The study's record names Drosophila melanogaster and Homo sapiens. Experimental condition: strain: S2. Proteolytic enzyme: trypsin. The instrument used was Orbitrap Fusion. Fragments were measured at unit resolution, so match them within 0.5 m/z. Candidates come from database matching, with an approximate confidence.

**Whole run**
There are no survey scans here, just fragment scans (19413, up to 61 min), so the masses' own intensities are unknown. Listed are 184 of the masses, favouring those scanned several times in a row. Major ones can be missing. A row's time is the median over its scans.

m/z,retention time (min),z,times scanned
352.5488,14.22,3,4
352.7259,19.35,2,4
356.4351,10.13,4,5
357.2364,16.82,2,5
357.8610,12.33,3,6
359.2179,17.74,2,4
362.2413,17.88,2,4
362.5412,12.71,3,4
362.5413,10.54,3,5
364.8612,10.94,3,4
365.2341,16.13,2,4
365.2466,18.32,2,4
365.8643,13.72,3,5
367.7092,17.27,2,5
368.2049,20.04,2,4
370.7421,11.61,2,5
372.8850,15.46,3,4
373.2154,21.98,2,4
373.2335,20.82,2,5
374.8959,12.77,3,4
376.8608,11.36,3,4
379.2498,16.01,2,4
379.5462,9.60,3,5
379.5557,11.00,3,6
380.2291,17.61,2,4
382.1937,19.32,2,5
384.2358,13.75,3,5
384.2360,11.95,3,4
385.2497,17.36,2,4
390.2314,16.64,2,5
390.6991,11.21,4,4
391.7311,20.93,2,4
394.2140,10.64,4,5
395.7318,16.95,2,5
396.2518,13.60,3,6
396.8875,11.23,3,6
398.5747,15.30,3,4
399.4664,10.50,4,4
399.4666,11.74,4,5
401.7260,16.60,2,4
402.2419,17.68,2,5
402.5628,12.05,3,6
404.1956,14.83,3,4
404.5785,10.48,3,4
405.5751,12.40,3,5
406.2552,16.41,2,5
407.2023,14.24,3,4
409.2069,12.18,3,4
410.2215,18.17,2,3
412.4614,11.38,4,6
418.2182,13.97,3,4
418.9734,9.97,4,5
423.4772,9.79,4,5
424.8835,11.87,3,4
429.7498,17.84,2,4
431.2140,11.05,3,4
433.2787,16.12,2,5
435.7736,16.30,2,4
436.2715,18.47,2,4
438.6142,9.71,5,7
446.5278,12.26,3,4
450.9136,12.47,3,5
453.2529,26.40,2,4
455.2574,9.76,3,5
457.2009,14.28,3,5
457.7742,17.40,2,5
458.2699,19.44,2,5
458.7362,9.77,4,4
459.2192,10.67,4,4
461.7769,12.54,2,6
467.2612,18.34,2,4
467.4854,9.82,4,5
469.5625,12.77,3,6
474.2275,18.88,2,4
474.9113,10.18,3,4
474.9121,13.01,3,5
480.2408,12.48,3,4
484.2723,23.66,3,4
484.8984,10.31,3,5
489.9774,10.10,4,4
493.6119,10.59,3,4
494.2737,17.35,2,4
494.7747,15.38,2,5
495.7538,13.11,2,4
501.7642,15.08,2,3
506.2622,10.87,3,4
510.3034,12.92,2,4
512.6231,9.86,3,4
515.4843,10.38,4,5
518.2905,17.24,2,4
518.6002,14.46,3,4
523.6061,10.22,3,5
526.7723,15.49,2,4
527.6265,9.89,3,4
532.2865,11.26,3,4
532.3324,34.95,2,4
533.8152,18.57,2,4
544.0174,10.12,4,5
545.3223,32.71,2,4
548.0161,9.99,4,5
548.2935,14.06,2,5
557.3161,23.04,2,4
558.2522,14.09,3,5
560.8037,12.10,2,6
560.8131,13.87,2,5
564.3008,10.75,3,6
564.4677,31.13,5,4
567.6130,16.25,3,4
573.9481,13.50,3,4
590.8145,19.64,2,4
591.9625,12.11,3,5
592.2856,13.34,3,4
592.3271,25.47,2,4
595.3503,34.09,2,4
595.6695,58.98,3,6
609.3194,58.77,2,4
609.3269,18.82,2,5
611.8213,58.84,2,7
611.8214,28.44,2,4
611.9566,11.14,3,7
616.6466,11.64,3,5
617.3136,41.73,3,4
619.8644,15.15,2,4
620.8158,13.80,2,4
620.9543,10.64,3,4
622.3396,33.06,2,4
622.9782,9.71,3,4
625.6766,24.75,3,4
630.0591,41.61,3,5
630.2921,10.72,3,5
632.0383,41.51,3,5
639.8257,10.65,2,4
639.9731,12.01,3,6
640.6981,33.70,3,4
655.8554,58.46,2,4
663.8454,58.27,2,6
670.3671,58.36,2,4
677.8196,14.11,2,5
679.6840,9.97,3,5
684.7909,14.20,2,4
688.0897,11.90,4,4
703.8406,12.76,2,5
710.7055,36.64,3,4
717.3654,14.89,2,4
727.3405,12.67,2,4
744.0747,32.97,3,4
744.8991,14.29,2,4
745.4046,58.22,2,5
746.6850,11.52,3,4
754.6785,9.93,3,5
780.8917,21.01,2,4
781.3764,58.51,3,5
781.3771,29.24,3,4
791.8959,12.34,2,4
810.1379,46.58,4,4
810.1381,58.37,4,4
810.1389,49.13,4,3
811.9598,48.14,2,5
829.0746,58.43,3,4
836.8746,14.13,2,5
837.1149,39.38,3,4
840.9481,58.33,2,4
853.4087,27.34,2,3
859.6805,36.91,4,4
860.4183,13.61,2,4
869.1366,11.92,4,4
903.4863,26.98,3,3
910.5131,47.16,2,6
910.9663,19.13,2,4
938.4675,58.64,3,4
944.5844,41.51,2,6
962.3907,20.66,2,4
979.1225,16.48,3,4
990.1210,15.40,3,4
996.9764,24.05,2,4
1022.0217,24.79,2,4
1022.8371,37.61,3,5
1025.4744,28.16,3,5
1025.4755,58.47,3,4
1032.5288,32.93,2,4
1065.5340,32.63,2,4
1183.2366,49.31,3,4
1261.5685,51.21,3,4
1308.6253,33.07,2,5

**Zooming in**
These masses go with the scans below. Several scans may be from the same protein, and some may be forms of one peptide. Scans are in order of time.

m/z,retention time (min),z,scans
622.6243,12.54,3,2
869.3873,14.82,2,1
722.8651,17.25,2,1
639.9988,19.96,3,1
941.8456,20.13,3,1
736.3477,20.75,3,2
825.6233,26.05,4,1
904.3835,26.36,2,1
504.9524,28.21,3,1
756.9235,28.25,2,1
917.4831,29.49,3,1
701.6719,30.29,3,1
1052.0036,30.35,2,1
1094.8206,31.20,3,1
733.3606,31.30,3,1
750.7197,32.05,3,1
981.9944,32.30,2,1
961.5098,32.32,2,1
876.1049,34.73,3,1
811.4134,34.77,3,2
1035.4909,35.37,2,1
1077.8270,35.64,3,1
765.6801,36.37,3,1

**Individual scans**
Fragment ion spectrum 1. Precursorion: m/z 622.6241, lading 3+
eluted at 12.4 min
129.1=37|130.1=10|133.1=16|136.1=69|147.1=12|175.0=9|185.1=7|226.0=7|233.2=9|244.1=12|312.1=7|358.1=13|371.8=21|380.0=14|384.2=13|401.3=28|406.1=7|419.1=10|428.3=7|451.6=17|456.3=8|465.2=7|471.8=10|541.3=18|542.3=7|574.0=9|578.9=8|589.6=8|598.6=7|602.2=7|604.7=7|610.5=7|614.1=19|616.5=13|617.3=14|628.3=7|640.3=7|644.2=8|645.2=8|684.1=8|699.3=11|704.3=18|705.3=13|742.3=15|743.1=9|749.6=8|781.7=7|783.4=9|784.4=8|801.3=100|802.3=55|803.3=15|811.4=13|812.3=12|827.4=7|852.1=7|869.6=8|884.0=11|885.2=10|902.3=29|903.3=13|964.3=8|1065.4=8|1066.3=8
First choice: KGVVDENC[Carbamidomethyl]YPYTQHR
Est. probability: 0.99
Protein: RE01730p (Swim, Q7JWQ7)
Ion assignments: 136.1 (immonium Y) | 175.0 (y1) | 312.1 (y2) | 371.8 (b7++) | 384.2 (b4) | 401.3 (y6++) | 451.6 (b8++) | 541.3 (y4) | 542.3 (y4 isotope) | 628.3 (b6) | 684.1 (y10++) | 704.3 (y5) | 742.3 (b7) | 743.1 (b7 isotope) | 801.3 (y6) | 802.3 (y6 isotope) | 902.3 (b8) | 903.3 (b8 isotope) | 964.3 (y7) | 1065.4 (b9)

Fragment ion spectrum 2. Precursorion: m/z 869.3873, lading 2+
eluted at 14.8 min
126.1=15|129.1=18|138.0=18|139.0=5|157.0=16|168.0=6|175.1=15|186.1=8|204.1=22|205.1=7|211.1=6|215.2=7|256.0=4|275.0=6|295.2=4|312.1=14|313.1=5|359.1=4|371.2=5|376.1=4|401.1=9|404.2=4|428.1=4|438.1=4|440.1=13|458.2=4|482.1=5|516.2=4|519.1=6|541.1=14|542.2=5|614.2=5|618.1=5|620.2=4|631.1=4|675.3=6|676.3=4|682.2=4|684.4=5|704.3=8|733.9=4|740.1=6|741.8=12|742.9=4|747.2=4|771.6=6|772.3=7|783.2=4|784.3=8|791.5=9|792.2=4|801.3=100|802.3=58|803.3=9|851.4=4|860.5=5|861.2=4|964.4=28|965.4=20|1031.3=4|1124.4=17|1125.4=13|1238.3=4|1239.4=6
Against scan 1, this peptide measures about 128.09 Da lighter. Recurring here: that scan's y1, y2, y4, y5, y6 and y7. Shifted by that mass: scan 1's b4 to 256.0 (b3 here), b7 to 614.2 (b6 here).
First choice: GVVDENC[Carbamidomethyl]YPYTQHR
Est. probability: 0.99
Protein: RE01730p (Swim, Q7JWQ7)
Ion assignments: 129.1 (a2) | 157.0 (b2) | 175.1 (y1) | 256.0 (b3) | 295.2 (y2-NH3) | 312.1 (y2) | 371.2 (b4) | 440.1 (y3) | 482.1 (b5-H2O) | 541.1 (y4) | 542.2 (y4 isotope) | 614.2 (b6) | 704.3 (y5) | 741.8 (y11++) | 784.3 (y6-NH3) | 791.5 (y12++) | 801.3 (y6) | 802.3 (y6 isotope) | 964.4 (y7) | 965.4 (y7 isotope) | 1124.4 (y8) | 1125.4 (y8 isotope)

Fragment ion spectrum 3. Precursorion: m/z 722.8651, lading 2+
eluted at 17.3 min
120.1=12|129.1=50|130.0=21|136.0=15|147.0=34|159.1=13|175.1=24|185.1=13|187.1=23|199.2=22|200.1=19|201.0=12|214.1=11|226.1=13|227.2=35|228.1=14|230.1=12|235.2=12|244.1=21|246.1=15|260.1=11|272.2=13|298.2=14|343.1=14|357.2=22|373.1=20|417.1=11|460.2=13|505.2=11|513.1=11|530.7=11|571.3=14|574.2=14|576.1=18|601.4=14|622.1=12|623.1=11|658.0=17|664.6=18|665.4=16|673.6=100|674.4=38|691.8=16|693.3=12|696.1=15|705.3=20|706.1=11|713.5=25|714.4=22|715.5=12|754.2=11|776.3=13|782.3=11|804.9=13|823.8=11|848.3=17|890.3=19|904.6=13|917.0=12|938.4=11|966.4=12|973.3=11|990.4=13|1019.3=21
First choice: LLAQENAEAAMQR
Est. probability: 0.99
Protein: Chromatin-remodeling ATPase INO80 (Ino80, Q9VDY1)
Ion assignments: 175.1 (y1) | 199.2 (a2) | 227.2 (b2) | 298.2 (b3) | 417.1 (y3-NH3) | 505.2 (y4) | 574.2 (y10++) | 576.1 (y5) | 705.3 (y6) | 706.1 (y6 isotope) | 776.3 (y7) | 890.3 (y8) | 1019.3 (y9)

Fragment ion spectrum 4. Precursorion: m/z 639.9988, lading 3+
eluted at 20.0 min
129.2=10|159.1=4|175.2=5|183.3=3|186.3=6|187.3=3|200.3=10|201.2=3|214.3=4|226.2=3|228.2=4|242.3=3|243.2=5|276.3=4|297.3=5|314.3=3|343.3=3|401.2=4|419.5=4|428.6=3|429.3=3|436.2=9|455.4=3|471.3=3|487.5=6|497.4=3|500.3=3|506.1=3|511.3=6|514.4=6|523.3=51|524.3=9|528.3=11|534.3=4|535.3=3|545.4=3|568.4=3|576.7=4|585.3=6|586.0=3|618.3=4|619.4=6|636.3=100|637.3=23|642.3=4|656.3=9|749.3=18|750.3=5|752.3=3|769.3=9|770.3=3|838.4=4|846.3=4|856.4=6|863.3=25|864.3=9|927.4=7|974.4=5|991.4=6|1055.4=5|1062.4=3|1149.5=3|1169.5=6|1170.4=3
First choice: GKENVQLSAQNILSC[Carbamidomethyl]TR
Est. probability: 0.99
Protein: RE01730p (Swim, Q7JWQ7)
Ion assignments: 175.2 (y1) | 186.3 (b2) | 276.3 (y2) | 436.2 (y3) | 506.1 (y4-NH3) | 511.3 (b5-NH3) | 523.3 (y4) | 524.3 (y4 isotope) | 528.3 (b5 or b10++) | 585.3 (b11++) | 618.3 (y5-H2O) | 636.3 (y5) | 637.3 (y5 isotope) | 656.3 (b6) | 749.3 (y6) | 750.3 (y6 isotope) | 752.3 (b7-NH3) | 769.3 (b7) | 770.3 (b7 isotope) | 846.3 (y7-NH3) | 856.4 (b8) | 863.3 (y7) | 864.3 (y7 isotope) | 927.4 (b9) | 991.4 (y8) | 1055.4 (b10) | 1062.4 (y9) | 1149.5 (y10) | 1169.5 (b11) | 1170.4 (b11 isotope)

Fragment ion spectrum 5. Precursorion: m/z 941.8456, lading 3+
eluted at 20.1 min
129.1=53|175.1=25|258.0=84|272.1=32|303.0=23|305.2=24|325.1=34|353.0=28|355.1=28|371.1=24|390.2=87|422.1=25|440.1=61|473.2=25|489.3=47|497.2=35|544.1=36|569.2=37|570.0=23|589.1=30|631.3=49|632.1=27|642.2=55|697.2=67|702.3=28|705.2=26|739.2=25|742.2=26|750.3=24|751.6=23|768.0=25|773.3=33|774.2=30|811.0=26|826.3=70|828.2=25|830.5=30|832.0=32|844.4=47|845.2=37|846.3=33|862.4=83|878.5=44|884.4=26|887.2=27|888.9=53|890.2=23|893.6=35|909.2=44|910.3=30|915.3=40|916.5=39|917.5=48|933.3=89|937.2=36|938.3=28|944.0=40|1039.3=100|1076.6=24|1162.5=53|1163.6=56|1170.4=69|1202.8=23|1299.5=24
First choice: no peptide assigned

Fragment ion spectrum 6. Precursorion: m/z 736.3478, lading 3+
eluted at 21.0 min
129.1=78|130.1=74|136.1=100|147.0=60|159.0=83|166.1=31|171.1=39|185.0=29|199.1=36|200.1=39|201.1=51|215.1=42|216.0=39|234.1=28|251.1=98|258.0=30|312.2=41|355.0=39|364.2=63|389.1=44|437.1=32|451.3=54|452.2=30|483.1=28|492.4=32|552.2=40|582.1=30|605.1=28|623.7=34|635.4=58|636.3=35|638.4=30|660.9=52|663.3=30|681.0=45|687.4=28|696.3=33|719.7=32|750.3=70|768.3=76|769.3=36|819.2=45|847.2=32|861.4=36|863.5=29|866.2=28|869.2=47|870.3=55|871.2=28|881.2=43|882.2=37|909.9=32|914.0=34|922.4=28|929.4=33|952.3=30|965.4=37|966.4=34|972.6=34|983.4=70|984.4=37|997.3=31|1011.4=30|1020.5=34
First choice: no peptide assigned

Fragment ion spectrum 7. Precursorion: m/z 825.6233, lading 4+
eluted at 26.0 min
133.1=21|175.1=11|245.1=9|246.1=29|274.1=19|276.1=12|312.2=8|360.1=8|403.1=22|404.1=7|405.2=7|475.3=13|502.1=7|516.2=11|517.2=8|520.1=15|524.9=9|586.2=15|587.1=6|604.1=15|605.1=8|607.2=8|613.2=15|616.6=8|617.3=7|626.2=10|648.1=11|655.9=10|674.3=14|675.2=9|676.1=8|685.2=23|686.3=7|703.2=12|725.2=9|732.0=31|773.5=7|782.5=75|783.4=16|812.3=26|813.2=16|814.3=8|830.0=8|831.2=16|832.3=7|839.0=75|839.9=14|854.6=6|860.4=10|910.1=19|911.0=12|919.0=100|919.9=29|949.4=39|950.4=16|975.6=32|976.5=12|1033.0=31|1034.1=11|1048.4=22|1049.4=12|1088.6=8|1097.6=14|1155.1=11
First choice: C[Carbamidomethyl]LEGGSVQC[Carbamidomethyl]DEDLC[Carbamidomethyl]LTDDAIVHSVNSIHR
Est. probability: 0.99
Protein: RE01730p (Swim, Q7JWQ7)
Ion assignments: 133.1 (a1) | 175.1 (y1) | 246.1 (a2) | 274.1 (b2) | 312.2 (y2) | 403.1 (b3) | 404.1 (b3 isotope) | 475.3 (y8++) | 524.9 (y9++) | 586.2 (b6-H2O) | 587.1 (b6-H2O isotope) | 604.1 (b6) | 605.1 (b6 isotope) | 613.2 (y16+++) | 626.2 (y5) | 674.3 (y12++) | 685.2 (b7-H2O) | 686.3 (b7-H2O isotope) | 703.2 (b7) | 725.2 (y6) | 732.0 (y13++ or y19+++) | 773.5 (y14-H2O++) | 782.5 (y14++) | 812.3 (y7 or b14++) | 830.0 (y15-H2O++) | 831.2 (b8) | 832.3 (b8 isotope) | 839.0 (y15++) | 919.0 (y16++) | 949.4 (y8) | 950.4 (y8 isotope) | 975.6 (y17++) | 1033.0 (y18++) | 1048.4 (y9) | 1049.4 (y9 isotope) | 1097.6 (y19++) | 1155.1 (y20++)

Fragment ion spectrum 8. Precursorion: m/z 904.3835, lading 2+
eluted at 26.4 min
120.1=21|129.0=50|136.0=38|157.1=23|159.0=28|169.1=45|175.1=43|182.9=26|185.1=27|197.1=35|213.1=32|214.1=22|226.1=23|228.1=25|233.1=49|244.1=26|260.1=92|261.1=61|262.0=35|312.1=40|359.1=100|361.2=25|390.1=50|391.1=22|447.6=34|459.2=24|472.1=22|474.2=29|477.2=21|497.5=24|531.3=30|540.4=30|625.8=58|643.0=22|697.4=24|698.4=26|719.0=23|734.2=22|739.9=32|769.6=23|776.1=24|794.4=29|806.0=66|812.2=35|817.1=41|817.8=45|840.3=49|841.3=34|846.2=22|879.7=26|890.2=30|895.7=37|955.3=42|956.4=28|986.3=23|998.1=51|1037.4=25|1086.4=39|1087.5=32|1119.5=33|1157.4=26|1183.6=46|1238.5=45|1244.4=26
First choice: SSPYESAMDFQFGEGR
Est. probability: 0.90
Protein: GATA-binding factor A (pnr, P52168)
Ion assignments: 120.1 (immonium F) | 136.0 (immonium Y) | 157.1 (b2-H2O or y1-H2O) | 175.1 (y1 or b2) | 244.1 (a3) | 361.2 (y3) | 840.3 (y7) | 841.3 (y7 isotope) | 895.7 (parent-H2O++) | 955.3 (y8) | 956.4 (y8 isotope) | 1086.4 (y9) | 1087.5 (y9 isotope) | 1157.4 (y10) | 1244.4 (y11)

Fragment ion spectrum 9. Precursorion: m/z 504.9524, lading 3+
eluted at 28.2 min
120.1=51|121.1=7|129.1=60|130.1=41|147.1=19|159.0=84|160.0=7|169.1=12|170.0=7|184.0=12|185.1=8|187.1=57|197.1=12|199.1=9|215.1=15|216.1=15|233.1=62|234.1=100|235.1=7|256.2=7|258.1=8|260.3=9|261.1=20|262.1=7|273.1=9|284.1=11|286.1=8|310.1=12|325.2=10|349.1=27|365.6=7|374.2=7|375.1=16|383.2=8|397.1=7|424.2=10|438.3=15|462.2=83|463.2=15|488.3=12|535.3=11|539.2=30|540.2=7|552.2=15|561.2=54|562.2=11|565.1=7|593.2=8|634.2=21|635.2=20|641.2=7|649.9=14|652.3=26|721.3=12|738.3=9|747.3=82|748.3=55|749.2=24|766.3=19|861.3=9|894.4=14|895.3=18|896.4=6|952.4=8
First choice: DVKPVLNWVLDSK
Est. probability: 0.99
Protein: DNA-binding protein Ets97D (Ets97D, Q04688)
Ion assignments: 129.1 (y1-H2O) | 147.1 (y1) | 159.0 (immonium W) | 187.1 (a2) | 197.1 (b2-H2O) | 215.1 (b2) | 234.1 (y2) | 349.1 (y3) | 374.2 (y6++) | 462.2 (y4) | 463.2 (y4 isotope) | 539.2 (b5) | 540.2 (b5 isotope) | 561.2 (y5) | 562.2 (y5 isotope) | 649.9 (y11++) | 652.3 (b6) | 747.3 (y6) | 766.3 (b7) | 861.3 (y7) | 952.4 (b8)

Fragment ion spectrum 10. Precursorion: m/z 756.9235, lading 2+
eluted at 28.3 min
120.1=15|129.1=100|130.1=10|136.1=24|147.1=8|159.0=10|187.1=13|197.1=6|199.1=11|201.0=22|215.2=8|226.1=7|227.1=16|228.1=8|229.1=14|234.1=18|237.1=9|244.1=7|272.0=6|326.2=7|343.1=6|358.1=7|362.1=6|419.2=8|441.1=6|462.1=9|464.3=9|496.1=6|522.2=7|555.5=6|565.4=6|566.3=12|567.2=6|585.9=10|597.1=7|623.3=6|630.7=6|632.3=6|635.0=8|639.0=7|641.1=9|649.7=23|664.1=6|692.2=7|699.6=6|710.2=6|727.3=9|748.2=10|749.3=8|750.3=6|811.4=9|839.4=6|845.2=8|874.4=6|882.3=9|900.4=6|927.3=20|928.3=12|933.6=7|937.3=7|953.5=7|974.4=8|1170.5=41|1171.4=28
Same neutral mass as scan 9, at another charge and at about the same time. Shared peaks include scan 9's b2, y1, y2, y4 and y11++.
First choice: DVKPVLNWVLDSK
Est. probability: 0.99
Protein: DNA-binding protein Ets97D (Ets97D, Q04688)
Ion assignments: 129.1 (y1-H2O) | 147.1 (y1) | 159.0 (immonium W) | 187.1 (a2) | 197.1 (b2-H2O) | 215.2 (b2) | 234.1 (y2) | 326.2 (b3-NH3) | 343.1 (b3) | 462.1 (y4) | 522.2 (b5-NH3) | 585.9 (y10++) | 649.7 (y11++) | 699.6 (y12++) | 974.4 (y8) | 1170.5 (y10) | 1171.4 (y10 isotope)

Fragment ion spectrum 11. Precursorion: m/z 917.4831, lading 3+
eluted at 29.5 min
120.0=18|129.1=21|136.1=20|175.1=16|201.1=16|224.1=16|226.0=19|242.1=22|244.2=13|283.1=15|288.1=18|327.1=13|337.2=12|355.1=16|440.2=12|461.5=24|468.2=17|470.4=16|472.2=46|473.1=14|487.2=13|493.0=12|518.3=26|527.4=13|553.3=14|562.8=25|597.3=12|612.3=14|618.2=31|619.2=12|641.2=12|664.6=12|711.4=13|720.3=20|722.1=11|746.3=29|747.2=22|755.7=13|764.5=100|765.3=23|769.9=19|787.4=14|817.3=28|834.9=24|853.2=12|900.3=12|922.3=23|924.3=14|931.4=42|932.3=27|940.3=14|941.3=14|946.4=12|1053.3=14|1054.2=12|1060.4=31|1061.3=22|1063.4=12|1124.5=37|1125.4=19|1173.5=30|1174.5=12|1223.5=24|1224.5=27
First choice: DKPNPSTLSIAVPGSILENAQSNELR
Est. probability: 0.99
Protein: 28S rRNA (uridine-N(3))-methyltransferase (ptch, A1Z830)
Ion assignments: 175.1 (y1) | 226.0 (b2-H2O) | 244.2 (b2) | 288.1 (y2) | 527.4 (b10++) | 562.8 (b11++) | 612.3 (b12++) | 618.2 (y5) | 619.2 (y5 isotope) | 746.3 (y6) | 764.5 (y14++) | 817.3 (y7) | 853.2 (b8) | 922.3 (b9-H2O) | 931.4 (y8) | 932.3 (y8 isotope) | 940.3 (b9) | 1053.3 (b10) | 1060.4 (y9) | 1061.3 (y9 isotope) | 1124.5 (b11) | 1125.4 (b11 isotope) | 1173.5 (y10) | 1174.5 (y10 isotope) | 1223.5 (b12)

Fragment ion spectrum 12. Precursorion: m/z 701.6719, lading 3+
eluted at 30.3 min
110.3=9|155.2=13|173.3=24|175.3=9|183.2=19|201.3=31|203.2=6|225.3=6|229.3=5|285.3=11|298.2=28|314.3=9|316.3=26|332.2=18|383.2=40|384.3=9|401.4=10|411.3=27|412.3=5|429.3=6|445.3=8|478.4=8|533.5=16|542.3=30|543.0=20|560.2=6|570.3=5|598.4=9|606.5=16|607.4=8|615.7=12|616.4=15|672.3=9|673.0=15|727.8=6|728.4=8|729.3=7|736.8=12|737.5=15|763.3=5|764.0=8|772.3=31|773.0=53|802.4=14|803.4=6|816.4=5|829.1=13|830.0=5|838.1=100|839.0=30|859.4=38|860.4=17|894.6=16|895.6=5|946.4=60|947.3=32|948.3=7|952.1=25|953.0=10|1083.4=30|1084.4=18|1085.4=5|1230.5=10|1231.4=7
First choice: EADIMAEIFHSGPVQATMR
Est. probability: 0.99
Protein: RE01730p (Swim, Q7JWQ7)
Ion assignments: 110.3 (immonium H) | 173.3 (a2) | 175.3 (y1) | 183.2 (b2-H2O) | 201.3 (b2) | 298.2 (b3-H2O) | 316.3 (b3 or b6++) | 411.3 (b4-H2O or y11+++) | 429.3 (b4) | 478.4 (y4) | 533.5 (y10-H2O++) | 542.3 (y10++) | 560.2 (b5) | 570.3 (b10-H2O++) | 606.5 (y5) | 607.4 (y5 isotope) | 615.7 (y11++) | 672.3 (y12++) | 736.8 (y13++) | 772.3 (y14++) | 802.4 (y7) | 803.4 (y7 isotope) | 829.1 (y15-H2O++) | 838.1 (y15++) | 859.4 (y8) | 860.4 (y8 isotope) | 894.6 (y16++) | 946.4 (y9) | 947.3 (y9 isotope) | 952.1 (y17++) | 1083.4 (y10) | 1084.4 (y10 isotope) | 1230.5 (y11) | 1231.4 (y11 isotope)

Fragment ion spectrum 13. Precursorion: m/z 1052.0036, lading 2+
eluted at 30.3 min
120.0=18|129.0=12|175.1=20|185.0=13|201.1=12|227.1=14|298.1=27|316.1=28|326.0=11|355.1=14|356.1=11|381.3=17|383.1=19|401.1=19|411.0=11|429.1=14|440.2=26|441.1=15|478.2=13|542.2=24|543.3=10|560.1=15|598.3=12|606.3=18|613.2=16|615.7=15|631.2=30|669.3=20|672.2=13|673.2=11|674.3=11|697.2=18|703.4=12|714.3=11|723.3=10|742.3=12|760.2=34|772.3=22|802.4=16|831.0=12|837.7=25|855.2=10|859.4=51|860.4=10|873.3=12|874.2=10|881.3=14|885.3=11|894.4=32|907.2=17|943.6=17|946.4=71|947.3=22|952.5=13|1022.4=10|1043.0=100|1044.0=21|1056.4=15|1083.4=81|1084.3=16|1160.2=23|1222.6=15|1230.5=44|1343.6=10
Same neutral mass as scan 12, in a different charge state and at about the same time. Shared peaks include scan 12's y7, y8, y9, y10, y11, y11++, y14++ and y16++.
First choice: EADIMAEIFHSGPVQATMR
Est. probability: 0.99
Protein: RE01730p (Swim, Q7JWQ7)
Ion assignments: 120.0 (immonium F) | 175.1 (y1) | 201.1 (b2) | 298.1 (b3-H2O) | 316.1 (b3) | 401.1 (a4) | 429.1 (b4) | 478.2 (y4) | 542.2 (b5-H2O or y10++) | 560.1 (b5) | 606.3 (y5) | 613.2 (b6-H2O) | 615.7 (y11++) | 631.2 (b6) | 742.3 (b7-H2O) | 760.2 (b7) | 772.3 (y14++) | 802.4 (y7) | 859.4 (y8) | 860.4 (y8 isotope) | 873.3 (b8) | 894.4 (y16++) | 946.4 (y9) | 947.3 (y9 isotope) | 1043.0 (parent-H2O++) | 1083.4 (y10) | 1084.3 (y10 isotope) | 1230.5 (y11) | 1343.6 (y12)

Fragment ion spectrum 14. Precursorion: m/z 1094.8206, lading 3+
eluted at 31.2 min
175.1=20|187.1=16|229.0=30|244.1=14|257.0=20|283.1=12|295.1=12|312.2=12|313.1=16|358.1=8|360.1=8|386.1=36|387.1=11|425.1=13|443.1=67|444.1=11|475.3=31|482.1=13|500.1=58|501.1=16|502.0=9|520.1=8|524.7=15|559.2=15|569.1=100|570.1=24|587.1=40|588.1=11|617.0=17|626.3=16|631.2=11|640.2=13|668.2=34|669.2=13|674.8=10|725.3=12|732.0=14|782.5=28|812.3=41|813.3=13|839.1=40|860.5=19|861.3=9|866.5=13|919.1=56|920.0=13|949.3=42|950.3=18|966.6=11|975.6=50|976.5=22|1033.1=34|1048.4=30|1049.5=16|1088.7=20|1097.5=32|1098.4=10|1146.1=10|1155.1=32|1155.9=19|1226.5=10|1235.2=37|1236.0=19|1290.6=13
Relative to scan 7, the neutral mass is about 17.02 Da lighter. The peaks in common include scan 7's y9++, y14++, y15++, y16++, y17++, y18++, y19++ and y20++. Shifted by that mass: that scan's b2 to 257.0, b3 to 386.1, b6 to 587.1.
First choice: C[Pyro-carbamidomethyl]LEGGSVQC[Carbamidomethyl]DEDLC[Carbamidomethyl]LTDDAIVHSVNSIHR
Est. probability: 0.75
Other candidates: another sequence or form (prob. 0.25)
Protein: RE01730p (Swim, Q7JWQ7), if the peptide is right
Ion assignments: 175.1 (y1) | 229.0 (a2) | 257.0 (b2) | 295.1 (y2-NH3) | 312.2 (y2) | 358.1 (a3) | 386.1 (b3) | 387.1 (b3 isotope) | 425.1 (y3 or b4-H2O) | 443.1 (b4) | 444.1 (b4 isotope) | 475.3 (y8++) | 482.1 (b5-H2O) | 500.1 (b5) | 501.1 (b5 isotope) | 524.7 (y9++) | 559.2 (a6) | 569.1 (b6-H2O) | 570.1 (b6-H2O isotope) | 587.1 (b6) | 588.1 (b6 isotope) | 617.0 (y11++) | 626.3 (y5) | 668.2 (b7-H2O) | 669.2 (b7-H2O isotope) | 725.3 (y6) | 732.0 (y13++ or y19+++) | 782.5 (y14++) | 812.3 (y7) | 813.3 (y7 isotope) | 839.1 (y15++) | 860.5 (b15++ or y22-H2O+++) | 866.5 (y22+++) | 919.1 (y16++) | 949.3 (y8) | 950.3 (y8 isotope) | 966.6 (y26+++ or y17-H2O++) | 975.6 (y17++) | 1033.1 (y18++) | 1048.4 (y9) | 1049.5 (y9 isotope) | 1097.5 (y19++) | 1155.1 (y20++) | 1235.2 (y21++)

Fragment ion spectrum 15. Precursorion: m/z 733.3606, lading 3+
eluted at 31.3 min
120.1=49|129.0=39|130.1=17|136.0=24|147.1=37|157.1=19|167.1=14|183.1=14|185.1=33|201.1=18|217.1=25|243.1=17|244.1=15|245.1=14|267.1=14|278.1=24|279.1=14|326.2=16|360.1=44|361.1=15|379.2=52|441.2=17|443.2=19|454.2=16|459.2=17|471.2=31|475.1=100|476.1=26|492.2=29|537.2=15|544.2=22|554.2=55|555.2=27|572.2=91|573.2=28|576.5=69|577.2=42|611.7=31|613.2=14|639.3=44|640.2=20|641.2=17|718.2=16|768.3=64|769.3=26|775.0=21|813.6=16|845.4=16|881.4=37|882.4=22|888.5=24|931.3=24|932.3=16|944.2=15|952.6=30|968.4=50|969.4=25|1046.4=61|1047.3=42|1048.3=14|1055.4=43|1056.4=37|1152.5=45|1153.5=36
First choice: KNDITPFDDPSSLEFLTMK
Est. probability: 0.99
Protein: Ribosome production factor 2 homolog (Non3, Q9VEB3)
Ion assignments: 120.1 (immonium F) | 129.0 (y1-H2O) | 147.1 (y1) | 243.1 (b2) | 278.1 (y2) | 379.2 (y3) | 441.2 (y7++) | 443.2 (a4) | 454.2 (b4-NH3) | 471.2 (b4) | 492.2 (y4) | 544.2 (a5) | 554.2 (b5-H2O) | 572.2 (b5 or b10++) | 576.5 (y10++) | 639.3 (y5) | 640.2 (y5 isotope) | 768.3 (y6) | 769.3 (y6 isotope) | 845.4 (b15-NH3++ or b15-H2O++) | 881.4 (y7) | 882.4 (y7 isotope) | 931.3 (b8) | 932.3 (b8 isotope) | 968.4 (y8) | 969.4 (y8 isotope) | 1046.4 (b9) | 1047.3 (b9 isotope) | 1055.4 (y9) | 1056.4 (y9 isotope) | 1152.5 (y10) | 1153.5 (y10 isotope)

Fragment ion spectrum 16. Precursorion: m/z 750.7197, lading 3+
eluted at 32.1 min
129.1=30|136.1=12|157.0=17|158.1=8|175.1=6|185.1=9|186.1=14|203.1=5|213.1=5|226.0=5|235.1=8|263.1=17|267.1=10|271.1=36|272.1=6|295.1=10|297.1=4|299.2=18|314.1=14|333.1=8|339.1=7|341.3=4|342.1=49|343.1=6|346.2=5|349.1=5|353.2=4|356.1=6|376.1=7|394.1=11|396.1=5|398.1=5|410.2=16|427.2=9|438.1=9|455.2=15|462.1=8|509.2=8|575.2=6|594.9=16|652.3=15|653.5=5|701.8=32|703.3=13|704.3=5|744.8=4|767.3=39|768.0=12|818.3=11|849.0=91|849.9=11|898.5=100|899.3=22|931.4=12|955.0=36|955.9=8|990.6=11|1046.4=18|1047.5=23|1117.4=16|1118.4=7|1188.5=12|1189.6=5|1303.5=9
First choice: GVNAIVYMVDAADLDKLEASR
Est. probability: 0.99
Protein: ADP-ribosylation factor-like protein 8 (Arl8, Q9VHV5)
Ion assignments: 129.1 (a2) | 136.1 (immonium Y) | 157.0 (b2) | 175.1 (y1) | 271.1 (b3) | 314.1 (a4) | 333.1 (y3) | 342.1 (b4) | 427.2 (a5) | 438.1 (b5-NH3) | 455.2 (b5) | 462.1 (y4) | 575.2 (y5) | 594.9 (y11++) | 652.3 (y12++) | 701.8 (y13++) | 703.3 (y6) | 704.3 (y6 isotope) | 744.8 (parent-H2O+++) | 767.3 (y14++) | 818.3 (y7) | 849.0 (y15++) | 898.5 (y16++) | 931.4 (y8) | 955.0 (y17++) | 990.6 (y18++) | 1046.4 (y9) | 1047.5 (y19++) | 1117.4 (y10) | 1118.4 (y10 isotope) | 1188.5 (y11) | 1189.6 (y11 isotope) | 1303.5 (y12)

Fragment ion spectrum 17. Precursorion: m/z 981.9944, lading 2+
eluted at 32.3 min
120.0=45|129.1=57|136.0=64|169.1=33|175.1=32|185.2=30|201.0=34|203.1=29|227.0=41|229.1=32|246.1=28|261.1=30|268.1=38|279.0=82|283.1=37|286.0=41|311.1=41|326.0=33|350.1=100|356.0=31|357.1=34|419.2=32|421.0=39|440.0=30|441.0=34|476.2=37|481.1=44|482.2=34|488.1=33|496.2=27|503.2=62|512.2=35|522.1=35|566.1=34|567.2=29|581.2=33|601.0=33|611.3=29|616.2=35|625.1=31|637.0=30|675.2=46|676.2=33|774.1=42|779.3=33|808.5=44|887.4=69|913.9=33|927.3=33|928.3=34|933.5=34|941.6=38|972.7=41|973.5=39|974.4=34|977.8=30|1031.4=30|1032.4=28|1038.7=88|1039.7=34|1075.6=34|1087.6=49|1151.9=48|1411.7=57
First choice: M[Oxidation]MAMAPNLTVLVGDTVGAR
Est. probability: 0.55
Other candidates: MM[Oxidation]AMAPNLTVLVGDTVGAR (prob. 0.40)
Protein: Nucleolar protein 58 (nop5, Q9VM69)
Ion assignments (best match): 120.0 (a1) | 175.1 (y1) | 246.1 (y2) | 261.1 (b2-H2O) | 279.0 (b2) | 350.1 (b3) | 481.1 (b4) | 503.2 (y5) | 601.0 (y12++) | 675.2 (y7) | 887.4 (y9) | 972.7 (parent-H2O++) | 1087.6 (y11) | 1411.7 (y14)

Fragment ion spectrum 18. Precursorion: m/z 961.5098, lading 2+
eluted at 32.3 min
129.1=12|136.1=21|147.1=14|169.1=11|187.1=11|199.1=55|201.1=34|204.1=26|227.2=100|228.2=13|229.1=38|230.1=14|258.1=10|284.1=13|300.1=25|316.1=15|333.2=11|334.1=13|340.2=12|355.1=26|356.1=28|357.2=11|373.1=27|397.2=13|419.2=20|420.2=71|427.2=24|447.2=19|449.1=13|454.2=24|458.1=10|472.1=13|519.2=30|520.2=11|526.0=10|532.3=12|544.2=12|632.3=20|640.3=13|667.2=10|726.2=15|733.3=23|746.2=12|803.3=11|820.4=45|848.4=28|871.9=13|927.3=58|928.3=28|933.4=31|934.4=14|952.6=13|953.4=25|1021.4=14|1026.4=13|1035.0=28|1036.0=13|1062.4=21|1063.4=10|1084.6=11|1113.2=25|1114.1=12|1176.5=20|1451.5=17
First choice: LLIGYDANELSTLVSEGK
Est. probability: 0.99
Protein: DNA-binding protein Ets97D (Ets97D, Q04688)
Ion assignments: 129.1 (y1-H2O) | 136.1 (immonium Y) | 147.1 (y1) | 199.1 (a2) | 204.1 (y2) | 227.2 (b2) | 316.1 (y3-NH3) | 333.2 (y3) | 340.2 (b3) | 397.2 (b4) | 420.2 (y4) | 519.2 (y5) | 520.2 (y5 isotope) | 632.3 (y6) | 733.3 (y7) | 746.2 (b7) | 820.4 (y8) | 848.4 (y16++) | 933.4 (y9) | 934.4 (y9 isotope) | 952.6 (parent-H2O++) | 1062.4 (y10) | 1063.4 (y10 isotope) | 1176.5 (y11)

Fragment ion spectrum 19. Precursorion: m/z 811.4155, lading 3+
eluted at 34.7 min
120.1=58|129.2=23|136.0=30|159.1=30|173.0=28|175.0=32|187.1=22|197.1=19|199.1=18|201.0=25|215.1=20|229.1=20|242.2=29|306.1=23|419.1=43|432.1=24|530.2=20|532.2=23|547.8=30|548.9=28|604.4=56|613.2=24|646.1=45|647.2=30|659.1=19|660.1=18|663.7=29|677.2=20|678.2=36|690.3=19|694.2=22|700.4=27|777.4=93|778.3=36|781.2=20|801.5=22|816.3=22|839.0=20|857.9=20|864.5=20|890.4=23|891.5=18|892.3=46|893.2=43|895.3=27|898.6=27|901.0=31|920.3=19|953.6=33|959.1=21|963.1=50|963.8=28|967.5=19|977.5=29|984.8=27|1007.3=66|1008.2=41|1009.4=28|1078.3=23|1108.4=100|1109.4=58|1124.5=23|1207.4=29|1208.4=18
First choice: LQGIEHVLSFTVTDDMNILMR
Est. probability: 0.99
Protein: Ribosome production factor 2 homolog (Non3, Q9VEB3)
Ion assignments: 120.1 (immonium F) | 175.0 (y1) | 242.2 (b2) | 306.1 (y2) | 419.1 (y3) | 532.2 (y4) | 604.4 (y10++) | 613.2 (b11++) | 678.2 (b6) | 777.4 (y6 or b7) | 890.4 (b8) | 892.3 (y7) | 977.5 (b9) | 1007.3 (y8) | 1008.2 (y8 isotope) | 1108.4 (y9) | 1109.4 (y9 isotope) | 1124.5 (b10) | 1207.4 (y10) | 1208.4 (y10 isotope)

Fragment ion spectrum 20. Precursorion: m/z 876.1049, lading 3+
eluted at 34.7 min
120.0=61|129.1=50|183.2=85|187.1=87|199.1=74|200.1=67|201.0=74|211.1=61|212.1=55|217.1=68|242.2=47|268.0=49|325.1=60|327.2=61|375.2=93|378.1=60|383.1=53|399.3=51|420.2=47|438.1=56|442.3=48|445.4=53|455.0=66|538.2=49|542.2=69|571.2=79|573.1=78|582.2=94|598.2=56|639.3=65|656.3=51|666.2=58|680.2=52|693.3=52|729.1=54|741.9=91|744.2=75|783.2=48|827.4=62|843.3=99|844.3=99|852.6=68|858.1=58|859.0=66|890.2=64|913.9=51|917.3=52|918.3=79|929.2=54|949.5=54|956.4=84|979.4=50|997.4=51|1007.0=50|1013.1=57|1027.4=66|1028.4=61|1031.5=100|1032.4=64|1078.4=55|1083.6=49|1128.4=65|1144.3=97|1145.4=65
First choice: SGAAGGGGTMLGNLPLGSTALGFYTPMK
Est. probability: 0.90
Protein: Protein phosphatase 1-binding protein Bifocal (bif, Q962F2)
Ion assignments: 120.0 (immonium F) | 129.1 (y1-H2O) | 375.2 (y3) | 573.1 (b14++) | 639.3 (y5) | 741.9 (y14++) | 843.3 (y7) | 917.3 (b12) | 956.4 (y8) | 1027.4 (y9) | 1031.5 (b13) | 1032.4 (b13 isotope) | 1128.4 (y10) | 1144.3 (b14) | 1145.4 (b14 isotope)

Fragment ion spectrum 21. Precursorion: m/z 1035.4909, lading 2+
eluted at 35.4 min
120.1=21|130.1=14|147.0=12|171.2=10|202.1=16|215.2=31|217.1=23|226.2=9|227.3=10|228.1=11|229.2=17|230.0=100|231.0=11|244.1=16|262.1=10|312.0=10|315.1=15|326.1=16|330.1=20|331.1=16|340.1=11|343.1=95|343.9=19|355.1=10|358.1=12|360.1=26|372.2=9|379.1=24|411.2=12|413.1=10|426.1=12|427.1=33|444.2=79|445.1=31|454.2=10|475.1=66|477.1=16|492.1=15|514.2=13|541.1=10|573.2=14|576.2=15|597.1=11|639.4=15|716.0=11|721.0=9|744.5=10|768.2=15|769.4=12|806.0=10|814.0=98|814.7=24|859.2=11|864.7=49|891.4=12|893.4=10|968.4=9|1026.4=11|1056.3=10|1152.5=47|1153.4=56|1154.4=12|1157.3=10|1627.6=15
Against scan 15, the neutral mass is about 128.09 Da lighter. Recurring here: scan 15's y1, y3, y4, y5, y6, y8 and y10. Shifted by that mass: scan 15's b4 to 343.1 (b3 here).
First choice: NDITPFDDPSSLEFLTMK
Est. probability: 0.99
Protein: Ribosome production factor 2 homolog (Non3, Q9VEB3)
Ion assignments: 120.1 (immonium F) | 130.1 (y1-NH3) | 147.0 (y1) | 202.1 (a2) | 230.0 (b2) | 315.1 (a3) | 326.1 (b3-NH3) | 343.1 (b3) | 379.1 (y3) | 426.1 (b4-H2O) | 427.1 (b4-NH3) | 444.2 (b4) | 445.1 (b4 isotope) | 492.1 (y4) | 541.1 (b5) | 639.4 (y5) | 768.2 (y6) | 814.0 (y14++) | 864.7 (y15++) | 968.4 (y8) | 1026.4 (parent-H2O++) | 1152.5 (y10)

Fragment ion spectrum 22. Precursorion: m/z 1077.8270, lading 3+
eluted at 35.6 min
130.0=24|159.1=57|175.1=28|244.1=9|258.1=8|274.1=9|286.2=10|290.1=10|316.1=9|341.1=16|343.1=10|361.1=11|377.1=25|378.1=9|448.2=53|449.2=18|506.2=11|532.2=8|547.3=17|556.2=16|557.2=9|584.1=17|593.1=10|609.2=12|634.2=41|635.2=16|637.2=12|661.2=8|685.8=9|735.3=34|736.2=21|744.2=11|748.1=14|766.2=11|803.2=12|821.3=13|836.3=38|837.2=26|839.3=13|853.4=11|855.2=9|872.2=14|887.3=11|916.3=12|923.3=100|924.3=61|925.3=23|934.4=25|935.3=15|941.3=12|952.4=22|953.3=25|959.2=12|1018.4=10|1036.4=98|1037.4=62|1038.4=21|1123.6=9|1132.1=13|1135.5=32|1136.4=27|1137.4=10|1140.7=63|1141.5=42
First choice: WSSYISEVPDQGWC[Carbamidomethyl]GASWVLSTTSVASDR
Est. probability: 0.99
Protein: RE01730p (Swim, Q7JWQ7)
Ion assignments: 159.1 (immonium W) | 175.1 (y1) | 274.1 (b2) | 290.1 (y2) | 343.1 (b3-H2O) | 361.1 (b3) | 377.1 (y3) | 378.1 (y3 isotope) | 448.2 (y4) | 449.2 (y4 isotope) | 506.2 (b4-H2O) | 547.3 (y5) | 609.2 (a5) | 634.2 (y6) | 635.2 (y6 isotope) | 637.2 (b5) | 661.2 (y12++) | 735.3 (y7) | 736.2 (y7 isotope) | 836.3 (y8) | 837.2 (y8 isotope) | 839.3 (b14-H2O++) | 853.4 (b7) | 923.3 (y9) | 924.3 (y9 isotope) | 934.4 (b8-H2O) | 935.3 (b8-H2O isotope) | 952.4 (b8) | 1018.4 (y10-H2O) | 1036.4 (y10) | 1037.4 (y10 isotope) | 1135.5 (y11) | 1136.4 (y11 isotope) | 1140.7 (y21++)

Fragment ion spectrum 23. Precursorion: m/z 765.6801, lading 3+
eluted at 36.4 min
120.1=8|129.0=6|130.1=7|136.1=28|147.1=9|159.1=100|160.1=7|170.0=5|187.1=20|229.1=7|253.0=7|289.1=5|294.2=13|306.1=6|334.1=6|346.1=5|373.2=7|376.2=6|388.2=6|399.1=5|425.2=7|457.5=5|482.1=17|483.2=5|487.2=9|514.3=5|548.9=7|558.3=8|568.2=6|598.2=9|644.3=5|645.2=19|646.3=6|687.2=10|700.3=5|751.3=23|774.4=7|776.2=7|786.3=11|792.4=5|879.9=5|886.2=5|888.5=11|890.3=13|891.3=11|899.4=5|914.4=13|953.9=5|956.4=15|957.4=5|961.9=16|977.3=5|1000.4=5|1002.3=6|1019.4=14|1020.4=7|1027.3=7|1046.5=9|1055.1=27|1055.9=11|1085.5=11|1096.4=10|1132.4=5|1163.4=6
First choice: SVWFLDHDYLENMYGMFK
Est. probability: 0.99
Protein: 26S proteasome non-ATPase regulatory subunit 7 (Rpn8, P26270) (or a close relative)
Ion assignments: 120.1 (immonium F) | 129.0 (y1-H2O) | 130.1 (y1-NH3) | 136.1 (immonium Y) | 147.1 (y1) | 159.1 (immonium W) | 187.1 (b2) | 294.2 (y2) | 373.2 (b3) | 425.2 (y3) | 482.1 (y4) | 483.2 (y4 isotope) | 645.2 (y5) | 646.3 (y5 isotope) | 751.3 (b12-H2O++) | 774.4 (y12++) | 776.2 (y6) | 888.5 (y14++) | 890.3 (y7) | 961.9 (y15++) | 1000.4 (b8) | 1019.4 (y8) | 1020.4 (y8 isotope) | 1055.1 (y16++) | 1132.4 (y9) | 1163.4 (b9)

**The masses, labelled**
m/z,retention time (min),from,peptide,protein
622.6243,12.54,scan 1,KGVVDENC[Carbamidomethyl]YPYTQHR,Swim
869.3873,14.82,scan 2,GVVDENC[Carbamidomethyl]YPYTQHR,Swim
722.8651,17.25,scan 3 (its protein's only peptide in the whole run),LLAQENAEAAMQR,Ino80 (rests on one peptide)
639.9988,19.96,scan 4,GKENVQLSAQNILSC[Carbamidomethyl]TR,Swim
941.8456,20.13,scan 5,unassigned,-
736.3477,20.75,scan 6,unassigned,-
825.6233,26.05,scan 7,C[Carbamidomethyl]LEGGSVQC[Carbamidomethyl]DEDLC[Carbamidomethyl]LTDDAIVHSVNSIHR,Swim
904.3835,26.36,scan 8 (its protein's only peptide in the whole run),SSPYESAMDFQFGEGR,pnr (rests on one peptide)
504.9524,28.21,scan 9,DVKPVLNWVLDSK,Ets97D
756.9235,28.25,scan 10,DVKPVLNWVLDSK,Ets97D
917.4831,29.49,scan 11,DKPNPSTLSIAVPGSILENAQSNELR,ptch
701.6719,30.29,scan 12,EADIMAEIFHSGPVQATMR,Swim
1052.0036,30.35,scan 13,EADIMAEIFHSGPVQATMR,Swim
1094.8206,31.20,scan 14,C[Pyro-carbamidomethyl]LEGGSVQC[Carbamidomethyl]DEDLC[Carbamidomethyl]LTDDAIVHSVNSIHR (uncertain),"Swim, if the peptide is right"
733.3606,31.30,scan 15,KNDITPFDDPSSLEFLTMK,Non3
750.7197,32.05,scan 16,GVNAIVYMVDAADLDKLEASR,Arl8
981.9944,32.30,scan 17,M[Oxidation]MAMAPNLTVLVGDTVGAR (site uncertain),nop5
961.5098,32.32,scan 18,LLIGYDANELSTLVSEGK,Ets97D
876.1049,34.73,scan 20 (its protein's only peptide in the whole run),SGAAGGGGTMLGNLPLGSTALGFYTPMK,bif (rests on one peptide)
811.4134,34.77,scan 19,LQGIEHVLSFTVTDDMNILMR,Non3
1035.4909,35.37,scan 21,NDITPFDDPSSLEFLTMK,Non3
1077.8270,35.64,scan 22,WSSYISEVPDQGWC[Carbamidomethyl]GASWVLSTTSVASDR,Swim
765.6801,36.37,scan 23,SVWFLDHDYLENMYGMFK,Rpn8 (or a close relative)

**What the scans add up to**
- Scans 1, 2, 4, 7, 12, 13 and 22: 6 peptides of RE01730p (Swim, Q7JWQ7). These scans cover residues 113-141, 197-225, 232-248, 268-282 and 322-340 of its 431 residues. Scan 14 may belong here too.
- Scans 9, 10 and 18: 2 peptides of DNA-binding protein Ets97D (Ets97D, Q04688). These scans cover residues 176-188 and 431-448 of its 464 residues.
- Scans 15, 19 and 21: 3 peptides of Ribosome production factor 2 homolog (Non3, Q9VEB3). These scans cover residues 65-83 and 176-196 of its 320 residues.